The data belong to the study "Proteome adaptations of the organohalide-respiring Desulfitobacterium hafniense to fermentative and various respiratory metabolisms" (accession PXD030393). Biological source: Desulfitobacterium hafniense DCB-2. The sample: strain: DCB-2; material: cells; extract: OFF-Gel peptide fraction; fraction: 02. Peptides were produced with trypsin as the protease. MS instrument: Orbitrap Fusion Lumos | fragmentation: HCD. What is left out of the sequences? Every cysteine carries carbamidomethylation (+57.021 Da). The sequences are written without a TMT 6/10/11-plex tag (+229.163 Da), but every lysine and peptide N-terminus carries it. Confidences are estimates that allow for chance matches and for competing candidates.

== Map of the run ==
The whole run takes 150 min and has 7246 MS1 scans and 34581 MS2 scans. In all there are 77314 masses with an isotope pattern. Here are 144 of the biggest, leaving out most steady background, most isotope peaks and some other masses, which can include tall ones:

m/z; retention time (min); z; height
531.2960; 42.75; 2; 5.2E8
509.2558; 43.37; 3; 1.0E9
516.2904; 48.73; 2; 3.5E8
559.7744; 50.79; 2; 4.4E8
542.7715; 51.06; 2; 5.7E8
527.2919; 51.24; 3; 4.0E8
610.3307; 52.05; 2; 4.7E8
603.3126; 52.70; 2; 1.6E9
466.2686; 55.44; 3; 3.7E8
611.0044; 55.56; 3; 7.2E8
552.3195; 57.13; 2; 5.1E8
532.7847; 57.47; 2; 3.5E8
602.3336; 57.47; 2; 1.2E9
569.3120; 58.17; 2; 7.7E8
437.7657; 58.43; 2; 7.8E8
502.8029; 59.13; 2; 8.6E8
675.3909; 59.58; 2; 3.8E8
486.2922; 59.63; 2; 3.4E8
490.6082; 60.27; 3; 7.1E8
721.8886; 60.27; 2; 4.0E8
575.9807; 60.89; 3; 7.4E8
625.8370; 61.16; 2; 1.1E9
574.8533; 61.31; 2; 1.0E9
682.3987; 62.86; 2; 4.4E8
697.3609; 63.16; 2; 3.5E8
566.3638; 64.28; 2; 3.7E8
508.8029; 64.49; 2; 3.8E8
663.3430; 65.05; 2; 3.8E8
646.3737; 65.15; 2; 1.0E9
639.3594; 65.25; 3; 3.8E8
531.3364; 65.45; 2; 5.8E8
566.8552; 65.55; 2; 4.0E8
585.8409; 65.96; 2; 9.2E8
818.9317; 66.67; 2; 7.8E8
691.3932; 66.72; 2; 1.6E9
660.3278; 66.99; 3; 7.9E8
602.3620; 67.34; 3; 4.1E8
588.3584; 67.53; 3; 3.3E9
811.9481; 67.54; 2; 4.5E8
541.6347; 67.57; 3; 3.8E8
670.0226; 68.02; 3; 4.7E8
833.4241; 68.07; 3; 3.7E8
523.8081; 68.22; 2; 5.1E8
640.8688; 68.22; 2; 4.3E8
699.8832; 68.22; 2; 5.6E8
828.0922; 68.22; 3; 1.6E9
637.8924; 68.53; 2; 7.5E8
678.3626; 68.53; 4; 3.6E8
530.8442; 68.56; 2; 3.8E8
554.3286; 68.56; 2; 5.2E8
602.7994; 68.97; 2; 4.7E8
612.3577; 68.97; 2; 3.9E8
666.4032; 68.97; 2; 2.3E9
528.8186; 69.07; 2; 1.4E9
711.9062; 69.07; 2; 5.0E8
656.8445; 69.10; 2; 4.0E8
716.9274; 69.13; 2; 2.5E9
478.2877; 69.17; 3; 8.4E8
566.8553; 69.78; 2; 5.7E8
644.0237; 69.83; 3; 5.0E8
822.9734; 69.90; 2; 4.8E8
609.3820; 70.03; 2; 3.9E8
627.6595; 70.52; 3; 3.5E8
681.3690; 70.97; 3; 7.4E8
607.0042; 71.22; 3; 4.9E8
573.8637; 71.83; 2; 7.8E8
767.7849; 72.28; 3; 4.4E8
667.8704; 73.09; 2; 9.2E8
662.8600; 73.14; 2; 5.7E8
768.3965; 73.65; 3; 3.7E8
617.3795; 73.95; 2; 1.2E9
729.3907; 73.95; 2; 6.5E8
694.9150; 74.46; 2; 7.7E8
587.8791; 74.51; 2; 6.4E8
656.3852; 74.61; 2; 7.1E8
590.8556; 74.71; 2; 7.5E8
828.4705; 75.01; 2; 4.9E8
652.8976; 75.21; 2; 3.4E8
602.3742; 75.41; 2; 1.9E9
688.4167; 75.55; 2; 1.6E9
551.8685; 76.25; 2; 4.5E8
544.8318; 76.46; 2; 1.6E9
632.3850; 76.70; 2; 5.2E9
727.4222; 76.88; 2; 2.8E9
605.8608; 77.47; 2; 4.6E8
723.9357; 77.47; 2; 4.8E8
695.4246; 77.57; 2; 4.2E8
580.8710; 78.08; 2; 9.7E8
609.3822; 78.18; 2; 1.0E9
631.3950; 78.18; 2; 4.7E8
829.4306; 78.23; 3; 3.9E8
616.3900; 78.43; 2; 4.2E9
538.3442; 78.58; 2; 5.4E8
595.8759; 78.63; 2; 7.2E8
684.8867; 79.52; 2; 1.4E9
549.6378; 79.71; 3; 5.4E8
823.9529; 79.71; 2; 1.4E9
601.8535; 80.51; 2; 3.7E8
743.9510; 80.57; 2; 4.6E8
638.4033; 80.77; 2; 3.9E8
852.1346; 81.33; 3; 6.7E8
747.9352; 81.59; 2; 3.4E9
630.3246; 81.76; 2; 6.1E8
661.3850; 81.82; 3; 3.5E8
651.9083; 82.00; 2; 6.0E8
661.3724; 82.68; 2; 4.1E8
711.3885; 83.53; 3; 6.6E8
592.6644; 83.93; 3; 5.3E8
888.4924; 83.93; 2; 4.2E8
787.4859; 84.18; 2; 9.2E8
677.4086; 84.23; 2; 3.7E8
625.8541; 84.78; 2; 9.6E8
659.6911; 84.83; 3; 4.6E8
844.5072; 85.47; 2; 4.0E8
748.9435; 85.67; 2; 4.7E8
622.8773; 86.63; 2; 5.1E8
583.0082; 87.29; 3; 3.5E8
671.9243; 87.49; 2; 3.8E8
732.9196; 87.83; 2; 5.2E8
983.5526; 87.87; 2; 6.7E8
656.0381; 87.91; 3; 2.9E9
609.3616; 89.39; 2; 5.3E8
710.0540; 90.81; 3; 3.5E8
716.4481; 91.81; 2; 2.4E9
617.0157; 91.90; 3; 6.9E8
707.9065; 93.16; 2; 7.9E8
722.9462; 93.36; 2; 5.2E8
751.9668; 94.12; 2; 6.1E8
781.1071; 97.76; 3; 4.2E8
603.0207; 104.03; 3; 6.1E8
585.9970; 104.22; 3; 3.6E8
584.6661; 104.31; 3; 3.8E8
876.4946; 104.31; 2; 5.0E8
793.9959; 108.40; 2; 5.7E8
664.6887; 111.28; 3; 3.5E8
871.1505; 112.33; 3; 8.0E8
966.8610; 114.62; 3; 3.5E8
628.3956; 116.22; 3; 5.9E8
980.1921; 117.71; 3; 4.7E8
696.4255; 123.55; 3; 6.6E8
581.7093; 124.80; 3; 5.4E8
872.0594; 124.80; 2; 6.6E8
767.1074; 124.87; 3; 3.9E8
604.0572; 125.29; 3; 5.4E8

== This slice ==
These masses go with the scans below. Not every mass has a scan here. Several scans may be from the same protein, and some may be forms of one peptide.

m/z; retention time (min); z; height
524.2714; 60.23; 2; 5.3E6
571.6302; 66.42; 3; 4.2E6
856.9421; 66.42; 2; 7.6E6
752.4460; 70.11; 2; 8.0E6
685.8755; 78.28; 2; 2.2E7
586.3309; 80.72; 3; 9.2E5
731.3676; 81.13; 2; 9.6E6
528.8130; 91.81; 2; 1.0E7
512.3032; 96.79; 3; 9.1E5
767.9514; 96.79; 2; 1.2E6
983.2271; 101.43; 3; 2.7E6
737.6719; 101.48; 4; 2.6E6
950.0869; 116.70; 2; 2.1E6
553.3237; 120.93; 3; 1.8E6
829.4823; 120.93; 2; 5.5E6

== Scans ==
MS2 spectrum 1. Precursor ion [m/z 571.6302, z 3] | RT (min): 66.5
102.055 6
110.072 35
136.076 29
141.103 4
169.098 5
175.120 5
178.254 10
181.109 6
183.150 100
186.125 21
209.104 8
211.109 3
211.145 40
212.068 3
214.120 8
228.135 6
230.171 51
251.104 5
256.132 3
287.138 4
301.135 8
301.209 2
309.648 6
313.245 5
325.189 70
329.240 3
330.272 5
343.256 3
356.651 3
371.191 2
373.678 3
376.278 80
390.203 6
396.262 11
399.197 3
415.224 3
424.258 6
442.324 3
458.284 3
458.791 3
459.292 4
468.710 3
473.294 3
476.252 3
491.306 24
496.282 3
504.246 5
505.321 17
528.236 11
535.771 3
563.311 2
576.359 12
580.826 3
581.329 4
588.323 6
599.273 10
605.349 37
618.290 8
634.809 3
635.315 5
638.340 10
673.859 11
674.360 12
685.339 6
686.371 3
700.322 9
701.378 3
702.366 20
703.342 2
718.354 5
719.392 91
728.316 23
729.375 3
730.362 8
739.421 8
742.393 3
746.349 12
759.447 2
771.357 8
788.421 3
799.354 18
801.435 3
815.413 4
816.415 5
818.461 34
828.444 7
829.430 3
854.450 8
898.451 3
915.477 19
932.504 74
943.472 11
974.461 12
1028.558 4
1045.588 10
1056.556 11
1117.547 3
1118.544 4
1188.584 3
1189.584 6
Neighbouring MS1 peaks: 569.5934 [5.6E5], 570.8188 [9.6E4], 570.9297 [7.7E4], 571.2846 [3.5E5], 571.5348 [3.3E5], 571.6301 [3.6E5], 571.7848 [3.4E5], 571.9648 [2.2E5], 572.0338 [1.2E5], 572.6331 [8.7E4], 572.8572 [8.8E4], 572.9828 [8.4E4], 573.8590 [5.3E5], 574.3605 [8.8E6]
Best hit: CNNQLDYAEK, secure, 99%
From: Exodeoxyribonuclease 7 small subunit (xseB, Q24V01)
Labelled peaks: 102.055 E immonium; 136.076 Y immonium; 230.171 cleaved tag; 376.278 y1; 390.203 b1; 476.252 a2; 504.246 b2; 505.321 y2; 576.359 y3; 618.290 b3; 718.354 a4; 739.421 y4; 746.349 b4; 854.450 y5; 974.461 b6

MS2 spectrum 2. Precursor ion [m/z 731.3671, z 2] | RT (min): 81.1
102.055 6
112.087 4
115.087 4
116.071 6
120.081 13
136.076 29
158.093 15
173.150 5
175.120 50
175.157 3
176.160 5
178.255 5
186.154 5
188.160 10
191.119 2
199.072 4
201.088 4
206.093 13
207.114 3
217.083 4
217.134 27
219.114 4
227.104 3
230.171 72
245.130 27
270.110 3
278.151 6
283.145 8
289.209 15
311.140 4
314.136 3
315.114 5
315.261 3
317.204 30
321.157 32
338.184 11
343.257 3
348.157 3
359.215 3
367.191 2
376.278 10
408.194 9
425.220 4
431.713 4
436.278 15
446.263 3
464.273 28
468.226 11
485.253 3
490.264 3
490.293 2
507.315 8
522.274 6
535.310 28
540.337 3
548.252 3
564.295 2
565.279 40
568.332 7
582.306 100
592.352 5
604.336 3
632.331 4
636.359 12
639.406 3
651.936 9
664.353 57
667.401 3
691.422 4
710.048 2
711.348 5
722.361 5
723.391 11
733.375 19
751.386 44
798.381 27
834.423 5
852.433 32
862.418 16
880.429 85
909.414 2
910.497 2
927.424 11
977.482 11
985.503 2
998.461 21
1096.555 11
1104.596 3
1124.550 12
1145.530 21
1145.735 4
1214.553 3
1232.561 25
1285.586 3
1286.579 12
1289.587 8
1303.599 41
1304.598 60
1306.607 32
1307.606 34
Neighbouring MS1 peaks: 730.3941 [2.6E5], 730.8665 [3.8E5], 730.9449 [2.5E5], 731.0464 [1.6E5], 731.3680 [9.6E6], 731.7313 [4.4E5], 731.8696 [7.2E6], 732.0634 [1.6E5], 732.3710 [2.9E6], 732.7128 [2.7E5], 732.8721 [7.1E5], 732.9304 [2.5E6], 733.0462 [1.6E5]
Best hit: SFAESEPFYR, secure, 99%
From: Transcriptional regulator, Crp/Fnr family (Dhaf_1507, B8FP34)
Labelled peaks: 102.055 E immonium; 112.087 R-NH3 immonium; 120.081 F immonium; 136.076 Y immonium; 158.093 y1-NH3; 175.120 y1; 191.119 internal-FA-CO; 199.072 internal-ES-H2O; 201.088 internal-AE; 217.083 internal-ES; 217.134 internal-PF-CO; 219.114 internal-FA; 227.104 internal-EP; 230.171 cleaved tag; 245.130 internal-PF; 283.145 internal-FY-CO; 289.209 a1; 311.140 internal-FY; 314.136 internal-SEP; 317.204 b1; 321.157 y2-NH3; 338.184 y2; 348.157 internal-FAE; 408.194 internal-PFY; 436.278 a2; 446.263 b2-H2O; 464.273 b2; 468.226 y3-NH3; 485.253 y3; 507.315 a3; 535.310 b3; 564.295 y4-H2O; 565.279 y4-NH3; 582.306 y4; 636.359 a4; 664.353 b4; 711.348 y5; 722.361 parent-H2O^2; 723.391 a5; 733.375 b5-H2O; 751.386 b5; 798.381 y6; 852.433 a6; 862.418 b6-H2O; 880.429 b6; 909.414 y7-H2O; 927.424 y7; 977.482 b7; 998.461 y8; 1096.555 a8; 1124.550 b8; 1145.530 y9

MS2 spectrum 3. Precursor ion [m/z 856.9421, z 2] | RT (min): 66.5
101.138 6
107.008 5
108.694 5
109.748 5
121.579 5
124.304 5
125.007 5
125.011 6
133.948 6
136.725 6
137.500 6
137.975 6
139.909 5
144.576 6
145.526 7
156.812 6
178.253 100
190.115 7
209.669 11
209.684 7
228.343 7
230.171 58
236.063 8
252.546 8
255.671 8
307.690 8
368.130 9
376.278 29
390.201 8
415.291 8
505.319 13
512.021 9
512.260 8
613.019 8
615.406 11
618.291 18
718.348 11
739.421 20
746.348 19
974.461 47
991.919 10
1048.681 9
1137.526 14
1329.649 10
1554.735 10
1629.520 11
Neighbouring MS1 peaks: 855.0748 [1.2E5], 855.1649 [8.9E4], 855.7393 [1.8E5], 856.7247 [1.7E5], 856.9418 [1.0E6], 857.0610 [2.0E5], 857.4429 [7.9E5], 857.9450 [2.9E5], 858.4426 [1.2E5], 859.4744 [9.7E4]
The same neutral mass as scan 1, at another charge and at about the same time. Shared peaks include scan 1's b1, b3, b4, b6, y1, y2 and y4.
Best hit: CNNQLDYAEK, secure, 99%
From: Exodeoxyribonuclease 7 small subunit (xseB, Q24V01)
Labelled peaks: 230.171 cleaved tag; 376.278 y1; 390.201 b1; 505.319 y2; 618.291 b3; 718.348 a4; 739.421 y4; 746.348 b4; 974.461 b6; 1137.526 b7

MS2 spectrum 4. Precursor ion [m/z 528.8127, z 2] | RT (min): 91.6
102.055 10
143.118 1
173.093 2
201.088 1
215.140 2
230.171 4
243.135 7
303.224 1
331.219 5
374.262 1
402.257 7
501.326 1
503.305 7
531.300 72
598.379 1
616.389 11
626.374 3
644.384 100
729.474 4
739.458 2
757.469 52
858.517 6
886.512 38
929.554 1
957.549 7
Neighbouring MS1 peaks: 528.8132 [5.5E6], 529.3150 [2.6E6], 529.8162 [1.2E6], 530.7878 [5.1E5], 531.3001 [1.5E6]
Best hit: no peptide assigned

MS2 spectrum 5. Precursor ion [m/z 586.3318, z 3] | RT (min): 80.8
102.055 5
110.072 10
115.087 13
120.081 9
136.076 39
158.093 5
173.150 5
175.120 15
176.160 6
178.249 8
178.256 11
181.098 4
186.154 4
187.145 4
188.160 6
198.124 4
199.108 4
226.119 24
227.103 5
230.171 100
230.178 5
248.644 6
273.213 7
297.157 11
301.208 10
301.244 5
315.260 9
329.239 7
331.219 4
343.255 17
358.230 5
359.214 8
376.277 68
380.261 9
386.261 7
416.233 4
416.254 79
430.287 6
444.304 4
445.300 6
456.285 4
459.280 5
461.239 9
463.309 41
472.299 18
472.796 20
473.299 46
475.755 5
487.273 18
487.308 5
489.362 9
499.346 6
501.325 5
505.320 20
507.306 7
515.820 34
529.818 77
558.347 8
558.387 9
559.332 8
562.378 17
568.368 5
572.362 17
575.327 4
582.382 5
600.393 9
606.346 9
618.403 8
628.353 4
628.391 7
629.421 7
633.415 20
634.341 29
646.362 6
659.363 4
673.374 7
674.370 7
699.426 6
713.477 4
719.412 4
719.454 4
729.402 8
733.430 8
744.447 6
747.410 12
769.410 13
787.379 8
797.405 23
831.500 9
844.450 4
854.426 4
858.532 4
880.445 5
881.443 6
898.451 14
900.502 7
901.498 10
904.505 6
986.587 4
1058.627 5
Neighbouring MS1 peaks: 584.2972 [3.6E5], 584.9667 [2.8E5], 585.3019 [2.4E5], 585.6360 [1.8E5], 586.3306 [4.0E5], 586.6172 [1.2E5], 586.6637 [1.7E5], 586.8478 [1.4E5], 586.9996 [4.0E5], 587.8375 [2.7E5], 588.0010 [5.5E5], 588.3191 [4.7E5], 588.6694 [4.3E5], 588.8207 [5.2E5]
Best hit: AGEFYTPQAVSK isolated at M+1, secure, 99%
From: site-specific DNA-methyltransferase (adenine-specific) (Dhaf_3954, B8FSH9)
Labelled peaks: 102.055 E immonium; 120.081 F immonium; 136.076 Y immonium; 230.171 cleaved tag; 273.213 a1; 297.157 internal-PQA; 301.208 b1; 358.230 b2; 376.277 y1; 445.300 y2-H2O; 459.280 a3; 463.309 y2; 487.273 b3; 562.378 y3; 606.346 a4; 633.415 y4; 634.341 b4; 744.447 y5-NH3; 769.410 a5; 797.405 b5; 858.532 y6; 880.445 b6-H2O; 881.443 b6-H2O iso1; 898.451 b6

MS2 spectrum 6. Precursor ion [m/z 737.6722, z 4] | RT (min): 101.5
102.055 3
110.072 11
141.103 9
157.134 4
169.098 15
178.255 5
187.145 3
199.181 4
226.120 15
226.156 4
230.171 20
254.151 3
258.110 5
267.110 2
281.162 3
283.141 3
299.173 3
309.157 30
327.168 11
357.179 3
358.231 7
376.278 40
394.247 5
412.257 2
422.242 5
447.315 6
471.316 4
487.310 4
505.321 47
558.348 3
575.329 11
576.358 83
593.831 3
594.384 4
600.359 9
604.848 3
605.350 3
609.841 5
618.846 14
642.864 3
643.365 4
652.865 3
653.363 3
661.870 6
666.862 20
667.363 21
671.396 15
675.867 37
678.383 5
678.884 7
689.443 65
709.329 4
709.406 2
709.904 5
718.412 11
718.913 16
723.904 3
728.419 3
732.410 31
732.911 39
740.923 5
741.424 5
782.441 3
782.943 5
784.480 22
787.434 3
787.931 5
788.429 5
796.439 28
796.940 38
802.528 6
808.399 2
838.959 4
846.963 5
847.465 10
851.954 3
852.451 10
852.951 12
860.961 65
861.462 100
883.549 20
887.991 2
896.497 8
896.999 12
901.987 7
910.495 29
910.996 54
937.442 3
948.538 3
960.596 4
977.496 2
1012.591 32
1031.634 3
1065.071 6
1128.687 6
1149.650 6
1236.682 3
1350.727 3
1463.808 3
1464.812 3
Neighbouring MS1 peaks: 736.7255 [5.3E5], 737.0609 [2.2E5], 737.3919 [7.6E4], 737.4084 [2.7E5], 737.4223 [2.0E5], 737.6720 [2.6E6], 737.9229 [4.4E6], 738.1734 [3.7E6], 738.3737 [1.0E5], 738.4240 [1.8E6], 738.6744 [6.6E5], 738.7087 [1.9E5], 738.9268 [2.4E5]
Best hit: QIEALVEHSNIQEVPAGTIIAEK, secure, 99%
From: Transcriptional regulator, Crp/Fnr family (Dhaf_1507, B8FP34)
Labelled peaks: 102.055 E immonium; 110.072 H immonium; 141.103 internal-PA-CO; 169.098 internal-PA; 226.120 internal-PAG; 230.171 cleaved tag; 258.110 internal-QE; 267.110 internal-EH; 327.168 internal-PAGT; 357.179 internal-QEV; 358.231 b1; 376.278 y1; 471.316 b2; 487.310 y2-H2O; 505.321 y2; 558.348 y3-H2O; 575.329 b8^2; 576.358 y3; 600.359 b3; 609.841 b9-H2O^2; 618.846 b9^2; 666.862 b10-H2O^2; 667.363 b10-H2O^2 iso1; 671.396 b4; 675.867 b10^2; 689.443 y4; 732.410 b11^2; 732.911 b11^2 iso1; 784.480 b5; 787.434 b12-H2O^2; 787.931 b12-NH3^2; 788.429 b12-NH3^2 iso1; 796.439 b12^2; 796.940 b12^2 iso1; 802.528 y5; 851.954 b13-H2O^2; 852.451 b13-NH3^2; 852.951 b13-NH3^2 iso1; 860.961 b13^2; 861.462 b13^2 iso1; 883.549 b6; 901.987 b14-NH3^2; 910.495 b14^2; 910.996 b14^2 iso1; 960.596 y7; 1012.591 b7; 1031.634 y8; 1065.071 b18-NH3^2; 1128.687 y9; 1149.650 b8; 1236.682 b9; 1350.727 b10; 1463.808 b11; 1464.812 b11 iso1

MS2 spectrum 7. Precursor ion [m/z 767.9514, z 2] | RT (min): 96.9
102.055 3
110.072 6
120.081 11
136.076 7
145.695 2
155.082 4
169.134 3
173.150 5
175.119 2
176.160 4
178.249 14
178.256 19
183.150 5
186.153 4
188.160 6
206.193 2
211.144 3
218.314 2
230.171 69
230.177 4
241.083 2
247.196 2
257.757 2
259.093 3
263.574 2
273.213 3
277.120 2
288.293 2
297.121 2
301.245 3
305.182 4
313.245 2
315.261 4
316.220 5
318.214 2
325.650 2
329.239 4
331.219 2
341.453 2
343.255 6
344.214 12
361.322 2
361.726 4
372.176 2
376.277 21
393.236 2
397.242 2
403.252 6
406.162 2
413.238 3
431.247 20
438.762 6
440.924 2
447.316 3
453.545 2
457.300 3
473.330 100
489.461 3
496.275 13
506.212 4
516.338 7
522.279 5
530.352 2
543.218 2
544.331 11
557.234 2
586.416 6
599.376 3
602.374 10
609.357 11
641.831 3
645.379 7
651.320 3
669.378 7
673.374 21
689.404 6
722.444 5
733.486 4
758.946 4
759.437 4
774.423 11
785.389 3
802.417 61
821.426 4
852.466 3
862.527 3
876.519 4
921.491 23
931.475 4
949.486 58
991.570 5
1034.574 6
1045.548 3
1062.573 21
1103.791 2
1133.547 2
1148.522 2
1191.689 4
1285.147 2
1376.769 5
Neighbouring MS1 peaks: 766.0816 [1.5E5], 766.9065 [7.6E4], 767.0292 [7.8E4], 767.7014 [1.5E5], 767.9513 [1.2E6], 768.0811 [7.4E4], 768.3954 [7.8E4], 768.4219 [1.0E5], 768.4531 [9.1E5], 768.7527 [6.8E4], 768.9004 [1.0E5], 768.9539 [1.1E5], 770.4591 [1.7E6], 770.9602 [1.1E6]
Best hit: NSLEEFIPK, secure, 99%
From: Transcriptional regulator, CdaR (Dhaf_1182, B8G125)
Labelled peaks: 102.055 E immonium; 120.081 F immonium; 183.150 internal-IP-CO; 211.144 internal-IP; 230.171 cleaved tag; 241.083 internal-EE-H2O; 259.093 internal-EE; 277.120 internal-EF; 316.220 a1; 344.214 b1; 372.176 internal-LEE; 376.277 y1; 403.252 a2; 406.162 internal-EEF; 413.238 b2-H2O; 431.247 b2; 473.330 y2; 516.338 a3; 544.331 b3; 586.416 y3; 645.379 a4; 673.374 b4; 733.486 y4; 758.946 parent-H2O^2; 759.437 parent-NH3^2; 774.423 a5; 785.389 b5-NH3; 802.417 b5; 862.527 y5; 921.491 a6; 931.475 b6-H2O; 949.486 b6; 991.570 y6; 1034.574 a7; 1045.548 b7-NH3; 1062.573 b7; 1191.689 y8

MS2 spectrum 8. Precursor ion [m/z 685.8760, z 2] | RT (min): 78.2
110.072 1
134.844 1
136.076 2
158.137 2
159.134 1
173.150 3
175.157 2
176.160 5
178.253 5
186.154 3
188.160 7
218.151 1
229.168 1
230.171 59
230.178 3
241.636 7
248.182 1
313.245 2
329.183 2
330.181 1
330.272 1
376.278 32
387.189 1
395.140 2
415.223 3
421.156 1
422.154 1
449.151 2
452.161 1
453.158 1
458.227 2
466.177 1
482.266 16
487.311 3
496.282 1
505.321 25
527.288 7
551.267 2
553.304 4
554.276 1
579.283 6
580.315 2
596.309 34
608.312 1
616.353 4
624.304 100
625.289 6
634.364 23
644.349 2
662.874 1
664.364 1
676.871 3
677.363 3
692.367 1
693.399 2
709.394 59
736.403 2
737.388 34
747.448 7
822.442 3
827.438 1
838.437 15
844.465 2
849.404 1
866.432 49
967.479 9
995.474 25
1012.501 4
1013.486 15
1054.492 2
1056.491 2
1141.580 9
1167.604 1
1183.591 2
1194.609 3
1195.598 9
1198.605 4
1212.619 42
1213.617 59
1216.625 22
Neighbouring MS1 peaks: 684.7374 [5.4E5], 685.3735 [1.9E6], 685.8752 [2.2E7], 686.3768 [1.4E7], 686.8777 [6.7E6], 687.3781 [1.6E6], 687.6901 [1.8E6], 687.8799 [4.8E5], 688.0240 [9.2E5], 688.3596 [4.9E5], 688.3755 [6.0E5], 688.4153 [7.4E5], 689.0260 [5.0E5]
Best hit: W[+3.9949]AM[+15.9949]VEEK, probable, 85%; anything else, outside chance, 15%
From: Prokaryotic membrane lipoprotein lipid attachment site profile (Dhaf_3107, B8G069)
Labelled peaks: 230.171 cleaved tag; 376.278 y1; 487.311 y2-H2O; 505.321 y2; 616.353 y3-H2O; 634.364 y3; 676.871 parent-H2O^2; 677.363 parent-NH3^2; 709.394 a4; 737.388 b4; 838.437 a5; 866.432 b5; 967.479 a6; 995.474 b6

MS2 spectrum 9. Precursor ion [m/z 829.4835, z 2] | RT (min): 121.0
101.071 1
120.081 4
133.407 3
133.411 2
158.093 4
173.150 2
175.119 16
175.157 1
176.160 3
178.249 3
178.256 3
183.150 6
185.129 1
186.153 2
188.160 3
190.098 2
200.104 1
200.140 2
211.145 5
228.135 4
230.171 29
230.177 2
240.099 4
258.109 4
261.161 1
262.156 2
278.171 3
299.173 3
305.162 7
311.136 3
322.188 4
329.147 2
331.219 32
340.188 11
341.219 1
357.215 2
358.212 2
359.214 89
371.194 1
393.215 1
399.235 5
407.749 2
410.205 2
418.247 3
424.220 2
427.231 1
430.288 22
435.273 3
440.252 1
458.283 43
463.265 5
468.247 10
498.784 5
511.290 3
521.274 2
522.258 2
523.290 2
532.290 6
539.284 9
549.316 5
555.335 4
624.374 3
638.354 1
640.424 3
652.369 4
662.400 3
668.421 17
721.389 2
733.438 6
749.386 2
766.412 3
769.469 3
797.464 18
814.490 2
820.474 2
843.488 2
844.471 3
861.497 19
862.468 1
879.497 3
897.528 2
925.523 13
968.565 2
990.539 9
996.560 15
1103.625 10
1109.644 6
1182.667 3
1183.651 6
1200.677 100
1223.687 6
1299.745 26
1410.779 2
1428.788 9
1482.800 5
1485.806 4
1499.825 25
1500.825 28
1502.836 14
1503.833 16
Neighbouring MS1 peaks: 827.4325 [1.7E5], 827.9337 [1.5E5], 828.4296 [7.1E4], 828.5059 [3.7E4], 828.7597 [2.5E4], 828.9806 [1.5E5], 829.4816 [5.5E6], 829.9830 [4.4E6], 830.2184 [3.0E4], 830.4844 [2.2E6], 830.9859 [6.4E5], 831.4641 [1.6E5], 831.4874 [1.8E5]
Best hit: EVPLEQALNLFR, secure, 99%
From: Exodeoxyribonuclease 7 small subunit (xseB, Q24V01)
Labelled peaks: 101.071 Q immonium; 120.081 F immonium; 158.093 y1-NH3; 175.119 y1; 183.150 internal-PL-CO; 185.129 internal-AL; 200.104 internal-QA; 200.140 internal-LN-CO; 211.145 internal-PL; 228.135 internal-LN; 230.171 cleaved tag; 240.099 internal-EQ-H2O; 258.109 internal-EQ; 261.161 internal-LF; 299.173 internal-ALN; 305.162 y2-NH3; 311.136 internal-EQA-H2O; 322.188 y2; 329.147 internal-EQA; 331.219 a1; 340.188 internal-PLE; 341.219 internal-LNL; 359.214 b1; 371.194 internal-LEQ; 418.247 y3-NH3; 427.231 internal-QALN; 430.288 a2; 435.273 y3; 458.283 b2; 468.247 internal-PLEQ; 532.290 y4-NH3; 539.284 internal-PLEQA; 549.316 y4; 555.335 b3; 640.424 a4; 652.369 internal-PLEQAL; 662.400 y5; 668.421 b4; 733.438 y6; 769.469 a5; 797.464 b5; 820.474 parent-H2O^2; 844.471 y7-NH3; 861.497 y7; 897.528 a6; 925.523 b6; 968.565 a7; 990.539 y8; 996.560 b7; 1103.625 y9; 1109.644 b8; 1182.667 y10-H2O; 1183.651 y10-NH3; 1200.677 y10; 1223.687 b9; 1299.745 y11

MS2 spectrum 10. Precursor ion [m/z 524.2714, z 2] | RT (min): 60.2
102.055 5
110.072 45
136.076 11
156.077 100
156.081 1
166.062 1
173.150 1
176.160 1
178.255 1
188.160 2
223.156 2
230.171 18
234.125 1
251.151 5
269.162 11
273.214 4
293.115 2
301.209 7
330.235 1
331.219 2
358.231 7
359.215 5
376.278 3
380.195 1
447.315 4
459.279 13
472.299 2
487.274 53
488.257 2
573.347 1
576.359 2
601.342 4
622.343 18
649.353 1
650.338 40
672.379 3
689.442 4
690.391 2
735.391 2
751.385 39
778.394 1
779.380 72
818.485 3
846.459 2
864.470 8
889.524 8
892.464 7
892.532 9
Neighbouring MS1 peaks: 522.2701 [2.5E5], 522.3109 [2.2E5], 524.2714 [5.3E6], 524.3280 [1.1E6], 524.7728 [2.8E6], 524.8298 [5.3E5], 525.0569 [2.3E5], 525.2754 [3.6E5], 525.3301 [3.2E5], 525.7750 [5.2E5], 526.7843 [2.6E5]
Best hit: AGEYELH, secure, 98%
From: site-specific DNA-methyltransferase (adenine-specific) (Dhaf_3954, B8FSH9)
Labelled peaks: 102.055 E immonium; 110.072 H immonium; 136.076 Y immonium; 156.077 y1; 230.171 cleaved tag; 251.151 y2-H2O; 269.162 y2; 273.214 a1; 293.115 internal-EY; 301.209 b1; 330.235 a2; 358.231 b2; 380.195 y3-H2O; 459.279 a3; 487.274 b3; 622.343 a4; 650.338 b4; 751.385 a5; 779.380 b5; 864.470 a6; 892.464 b6

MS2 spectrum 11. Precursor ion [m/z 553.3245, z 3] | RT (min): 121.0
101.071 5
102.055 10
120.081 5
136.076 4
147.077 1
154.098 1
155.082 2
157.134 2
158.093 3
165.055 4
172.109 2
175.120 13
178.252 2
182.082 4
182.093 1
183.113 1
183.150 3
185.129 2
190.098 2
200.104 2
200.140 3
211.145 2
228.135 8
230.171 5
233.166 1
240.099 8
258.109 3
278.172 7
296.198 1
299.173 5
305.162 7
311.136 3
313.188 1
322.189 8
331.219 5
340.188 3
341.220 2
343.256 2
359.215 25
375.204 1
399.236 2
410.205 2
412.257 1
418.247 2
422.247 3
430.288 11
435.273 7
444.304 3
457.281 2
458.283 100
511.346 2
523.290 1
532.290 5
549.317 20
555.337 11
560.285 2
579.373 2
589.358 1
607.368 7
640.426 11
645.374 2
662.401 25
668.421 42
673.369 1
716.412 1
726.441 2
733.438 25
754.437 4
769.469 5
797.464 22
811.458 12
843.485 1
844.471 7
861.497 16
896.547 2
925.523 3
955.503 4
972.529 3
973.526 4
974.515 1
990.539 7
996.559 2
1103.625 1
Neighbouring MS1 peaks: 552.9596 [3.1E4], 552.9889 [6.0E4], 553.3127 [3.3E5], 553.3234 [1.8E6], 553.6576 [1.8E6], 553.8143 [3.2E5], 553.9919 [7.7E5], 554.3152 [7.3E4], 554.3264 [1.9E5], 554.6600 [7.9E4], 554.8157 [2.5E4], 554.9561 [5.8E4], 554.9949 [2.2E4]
The same neutral mass as scan 9, at another charge and at about the same time. Shared peaks include scan 9's y2, y3, y4, y5, y6, y7, y8 and y9.
Best hit: EVPLEQALNLFR, secure, 99%
From: Exodeoxyribonuclease 7 small subunit (xseB, Q24V01)
Labelled peaks: 101.071 Q immonium; 102.055 E immonium; 120.081 F immonium; 157.134 internal-AL-CO; 158.093 y1-NH3; 172.109 internal-QA-CO; 175.120 y1; 183.150 internal-PL-CO; 185.129 internal-AL; 200.104 internal-QA; 200.140 internal-LN-CO; 211.145 internal-PL; 228.135 internal-LN; 230.171 cleaved tag; 240.099 internal-EQ-H2O; 258.109 internal-EQ; 299.173 internal-ALN; 305.162 y2-NH3; 313.188 internal-QAL; 322.189 y2; 331.219 a1; 340.188 internal-PLE; 341.220 internal-LNL; 359.215 b1; 375.204 internal-NLF; 412.257 internal-ALNL; 418.247 y3-NH3; 430.288 a2; 435.273 y3; 458.283 b2; 532.290 y4-NH3; 549.317 y4; 555.337 b3; 640.426 a4; 645.374 y5-NH3; 662.401 y5; 668.421 b4; 716.412 y6-NH3; 733.438 y6; 769.469 a5; 797.464 b5; 844.471 y7-NH3; 861.497 y7; 925.523 b6; 972.529 y8-H2O; 990.539 y8; 996.559 b7; 1103.625 y9

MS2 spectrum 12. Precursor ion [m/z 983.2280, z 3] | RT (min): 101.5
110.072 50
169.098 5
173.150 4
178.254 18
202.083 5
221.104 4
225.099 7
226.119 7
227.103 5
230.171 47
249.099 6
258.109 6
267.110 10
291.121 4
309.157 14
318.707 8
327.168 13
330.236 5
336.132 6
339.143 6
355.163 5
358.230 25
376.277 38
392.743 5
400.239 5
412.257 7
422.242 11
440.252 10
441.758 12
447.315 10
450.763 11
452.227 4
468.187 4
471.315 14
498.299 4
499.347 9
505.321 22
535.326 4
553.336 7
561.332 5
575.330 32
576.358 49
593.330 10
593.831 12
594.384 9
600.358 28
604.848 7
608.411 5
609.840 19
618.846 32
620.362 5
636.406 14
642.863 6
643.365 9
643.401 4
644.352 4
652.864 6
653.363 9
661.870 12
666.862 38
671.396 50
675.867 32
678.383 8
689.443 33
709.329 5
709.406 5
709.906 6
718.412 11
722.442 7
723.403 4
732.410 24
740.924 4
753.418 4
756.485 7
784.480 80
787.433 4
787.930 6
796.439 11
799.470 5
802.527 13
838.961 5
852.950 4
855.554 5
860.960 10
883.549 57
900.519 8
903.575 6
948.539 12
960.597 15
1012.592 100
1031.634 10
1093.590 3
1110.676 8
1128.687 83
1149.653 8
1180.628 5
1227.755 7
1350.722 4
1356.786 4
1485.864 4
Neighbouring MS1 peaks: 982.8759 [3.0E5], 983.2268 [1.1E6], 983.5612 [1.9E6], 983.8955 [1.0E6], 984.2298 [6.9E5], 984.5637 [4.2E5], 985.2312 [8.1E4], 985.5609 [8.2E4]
Same neutral mass as scan 6, in a different charge state and at about the same time. Recurring here: scan 6's y1, y2, y3, y4, y5, y7, y8 and y9.
Best hit: QIEALVEHSNIQEVPAGTIIAEK, secure, 99%
From: Transcriptional regulator, Crp/Fnr family (Dhaf_1507, B8FP34)
Labelled peaks: 110.072 H immonium; 169.098 internal-PA; 202.083 internal-SN; 225.099 internal-HS; 226.119 internal-PAG; 230.171 cleaved tag; 249.099 internal-EH-H2O; 258.109 internal-QE; 267.110 internal-EH; 327.168 internal-PAGT; 330.236 a1; 339.143 internal-HSN; 358.230 b1; 376.277 y1; 440.252 internal-PAGTI; 452.227 internal-HSNI; 468.187 internal-EHSN; 471.315 b2; 505.321 y2; 553.336 internal-PAGTII; 575.330 b8^2; 576.358 y3; 600.358 b3; 609.840 b9-H2O^2; 618.846 b9^2; 643.401 a4; 666.862 b10-H2O^2; 671.396 b4; 675.867 b10^2; 689.443 y4; 723.403 b11-H2O^2; 732.410 b11^2; 756.485 a5; 784.480 b5; 787.433 b12-H2O^2; 787.930 b12-NH3^2; 796.439 b12^2; 799.470 y13^2; 802.527 y5; 855.554 a6; 860.960 b13^2; 883.549 b6; 903.575 y6; 960.597 y7; 1012.592 b7; 1031.634 y8; 1110.676 y9-H2O; 1128.687 y9; 1149.653 b8; 1227.755 y10; 1350.722 b10

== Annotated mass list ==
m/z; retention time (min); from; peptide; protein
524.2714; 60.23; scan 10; AGEYELH; site-specific DNA-methyltransferase (adenine-specific) (B8FSH9)
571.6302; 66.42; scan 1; CNNQLDYAEK; xseB
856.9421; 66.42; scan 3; CNNQLDYAEK; xseB
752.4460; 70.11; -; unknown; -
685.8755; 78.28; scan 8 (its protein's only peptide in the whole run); W[+3.9949]AM[+15.9949]VEEK; Prokaryotic membrane lipoprotein lipid attachment site profile (B8G069) (rests on one peptide)
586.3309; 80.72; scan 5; AGEFYTPQAVSK isolated at M+1; site-specific DNA-methyltransferase (adenine-specific) (B8FSH9)
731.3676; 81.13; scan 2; SFAESEPFYR; Transcriptional regulator, Crp/Fnr family (B8FP34)
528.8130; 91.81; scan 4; unknown; -
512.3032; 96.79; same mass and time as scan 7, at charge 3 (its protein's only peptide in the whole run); NSLEEFIPK; Transcriptional regulator, CdaR (B8G125) (rests on one peptide)
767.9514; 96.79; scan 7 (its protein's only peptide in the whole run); NSLEEFIPK; Transcriptional regulator, CdaR (B8G125) (rests on one peptide)
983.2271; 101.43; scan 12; QIEALVEHSNIQEVPAGTIIAEK; Transcriptional regulator, Crp/Fnr family (B8FP34)
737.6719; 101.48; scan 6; QIEALVEHSNIQEVPAGTIIAEK; Transcriptional regulator, Crp/Fnr family (B8FP34)
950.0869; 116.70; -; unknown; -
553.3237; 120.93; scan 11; EVPLEQALNLFR; xseB
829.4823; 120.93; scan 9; EVPLEQALNLFR; xseB

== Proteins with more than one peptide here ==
- Scans 1, 3, 9 and 11: 2 peptides of Exodeoxyribonuclease 7 small subunit (xseB, Q24V01). These scans cover residues 25-36 and 45-54 of its 78 residues.
- Scans 2, 6 and 12: 2 peptides of Transcriptional regulator, Crp/Fnr family (Dhaf_1507, B8FP34). These scans cover residues 26-48 and 123-132 of its 227 residues.
- Scans 5 and 10: 2 peptides of site-specific DNA-methyltransferase (adenine-specific) (Dhaf_3954, B8FSH9). These scans cover residues 102-108 and 190-201 of its 525 residues.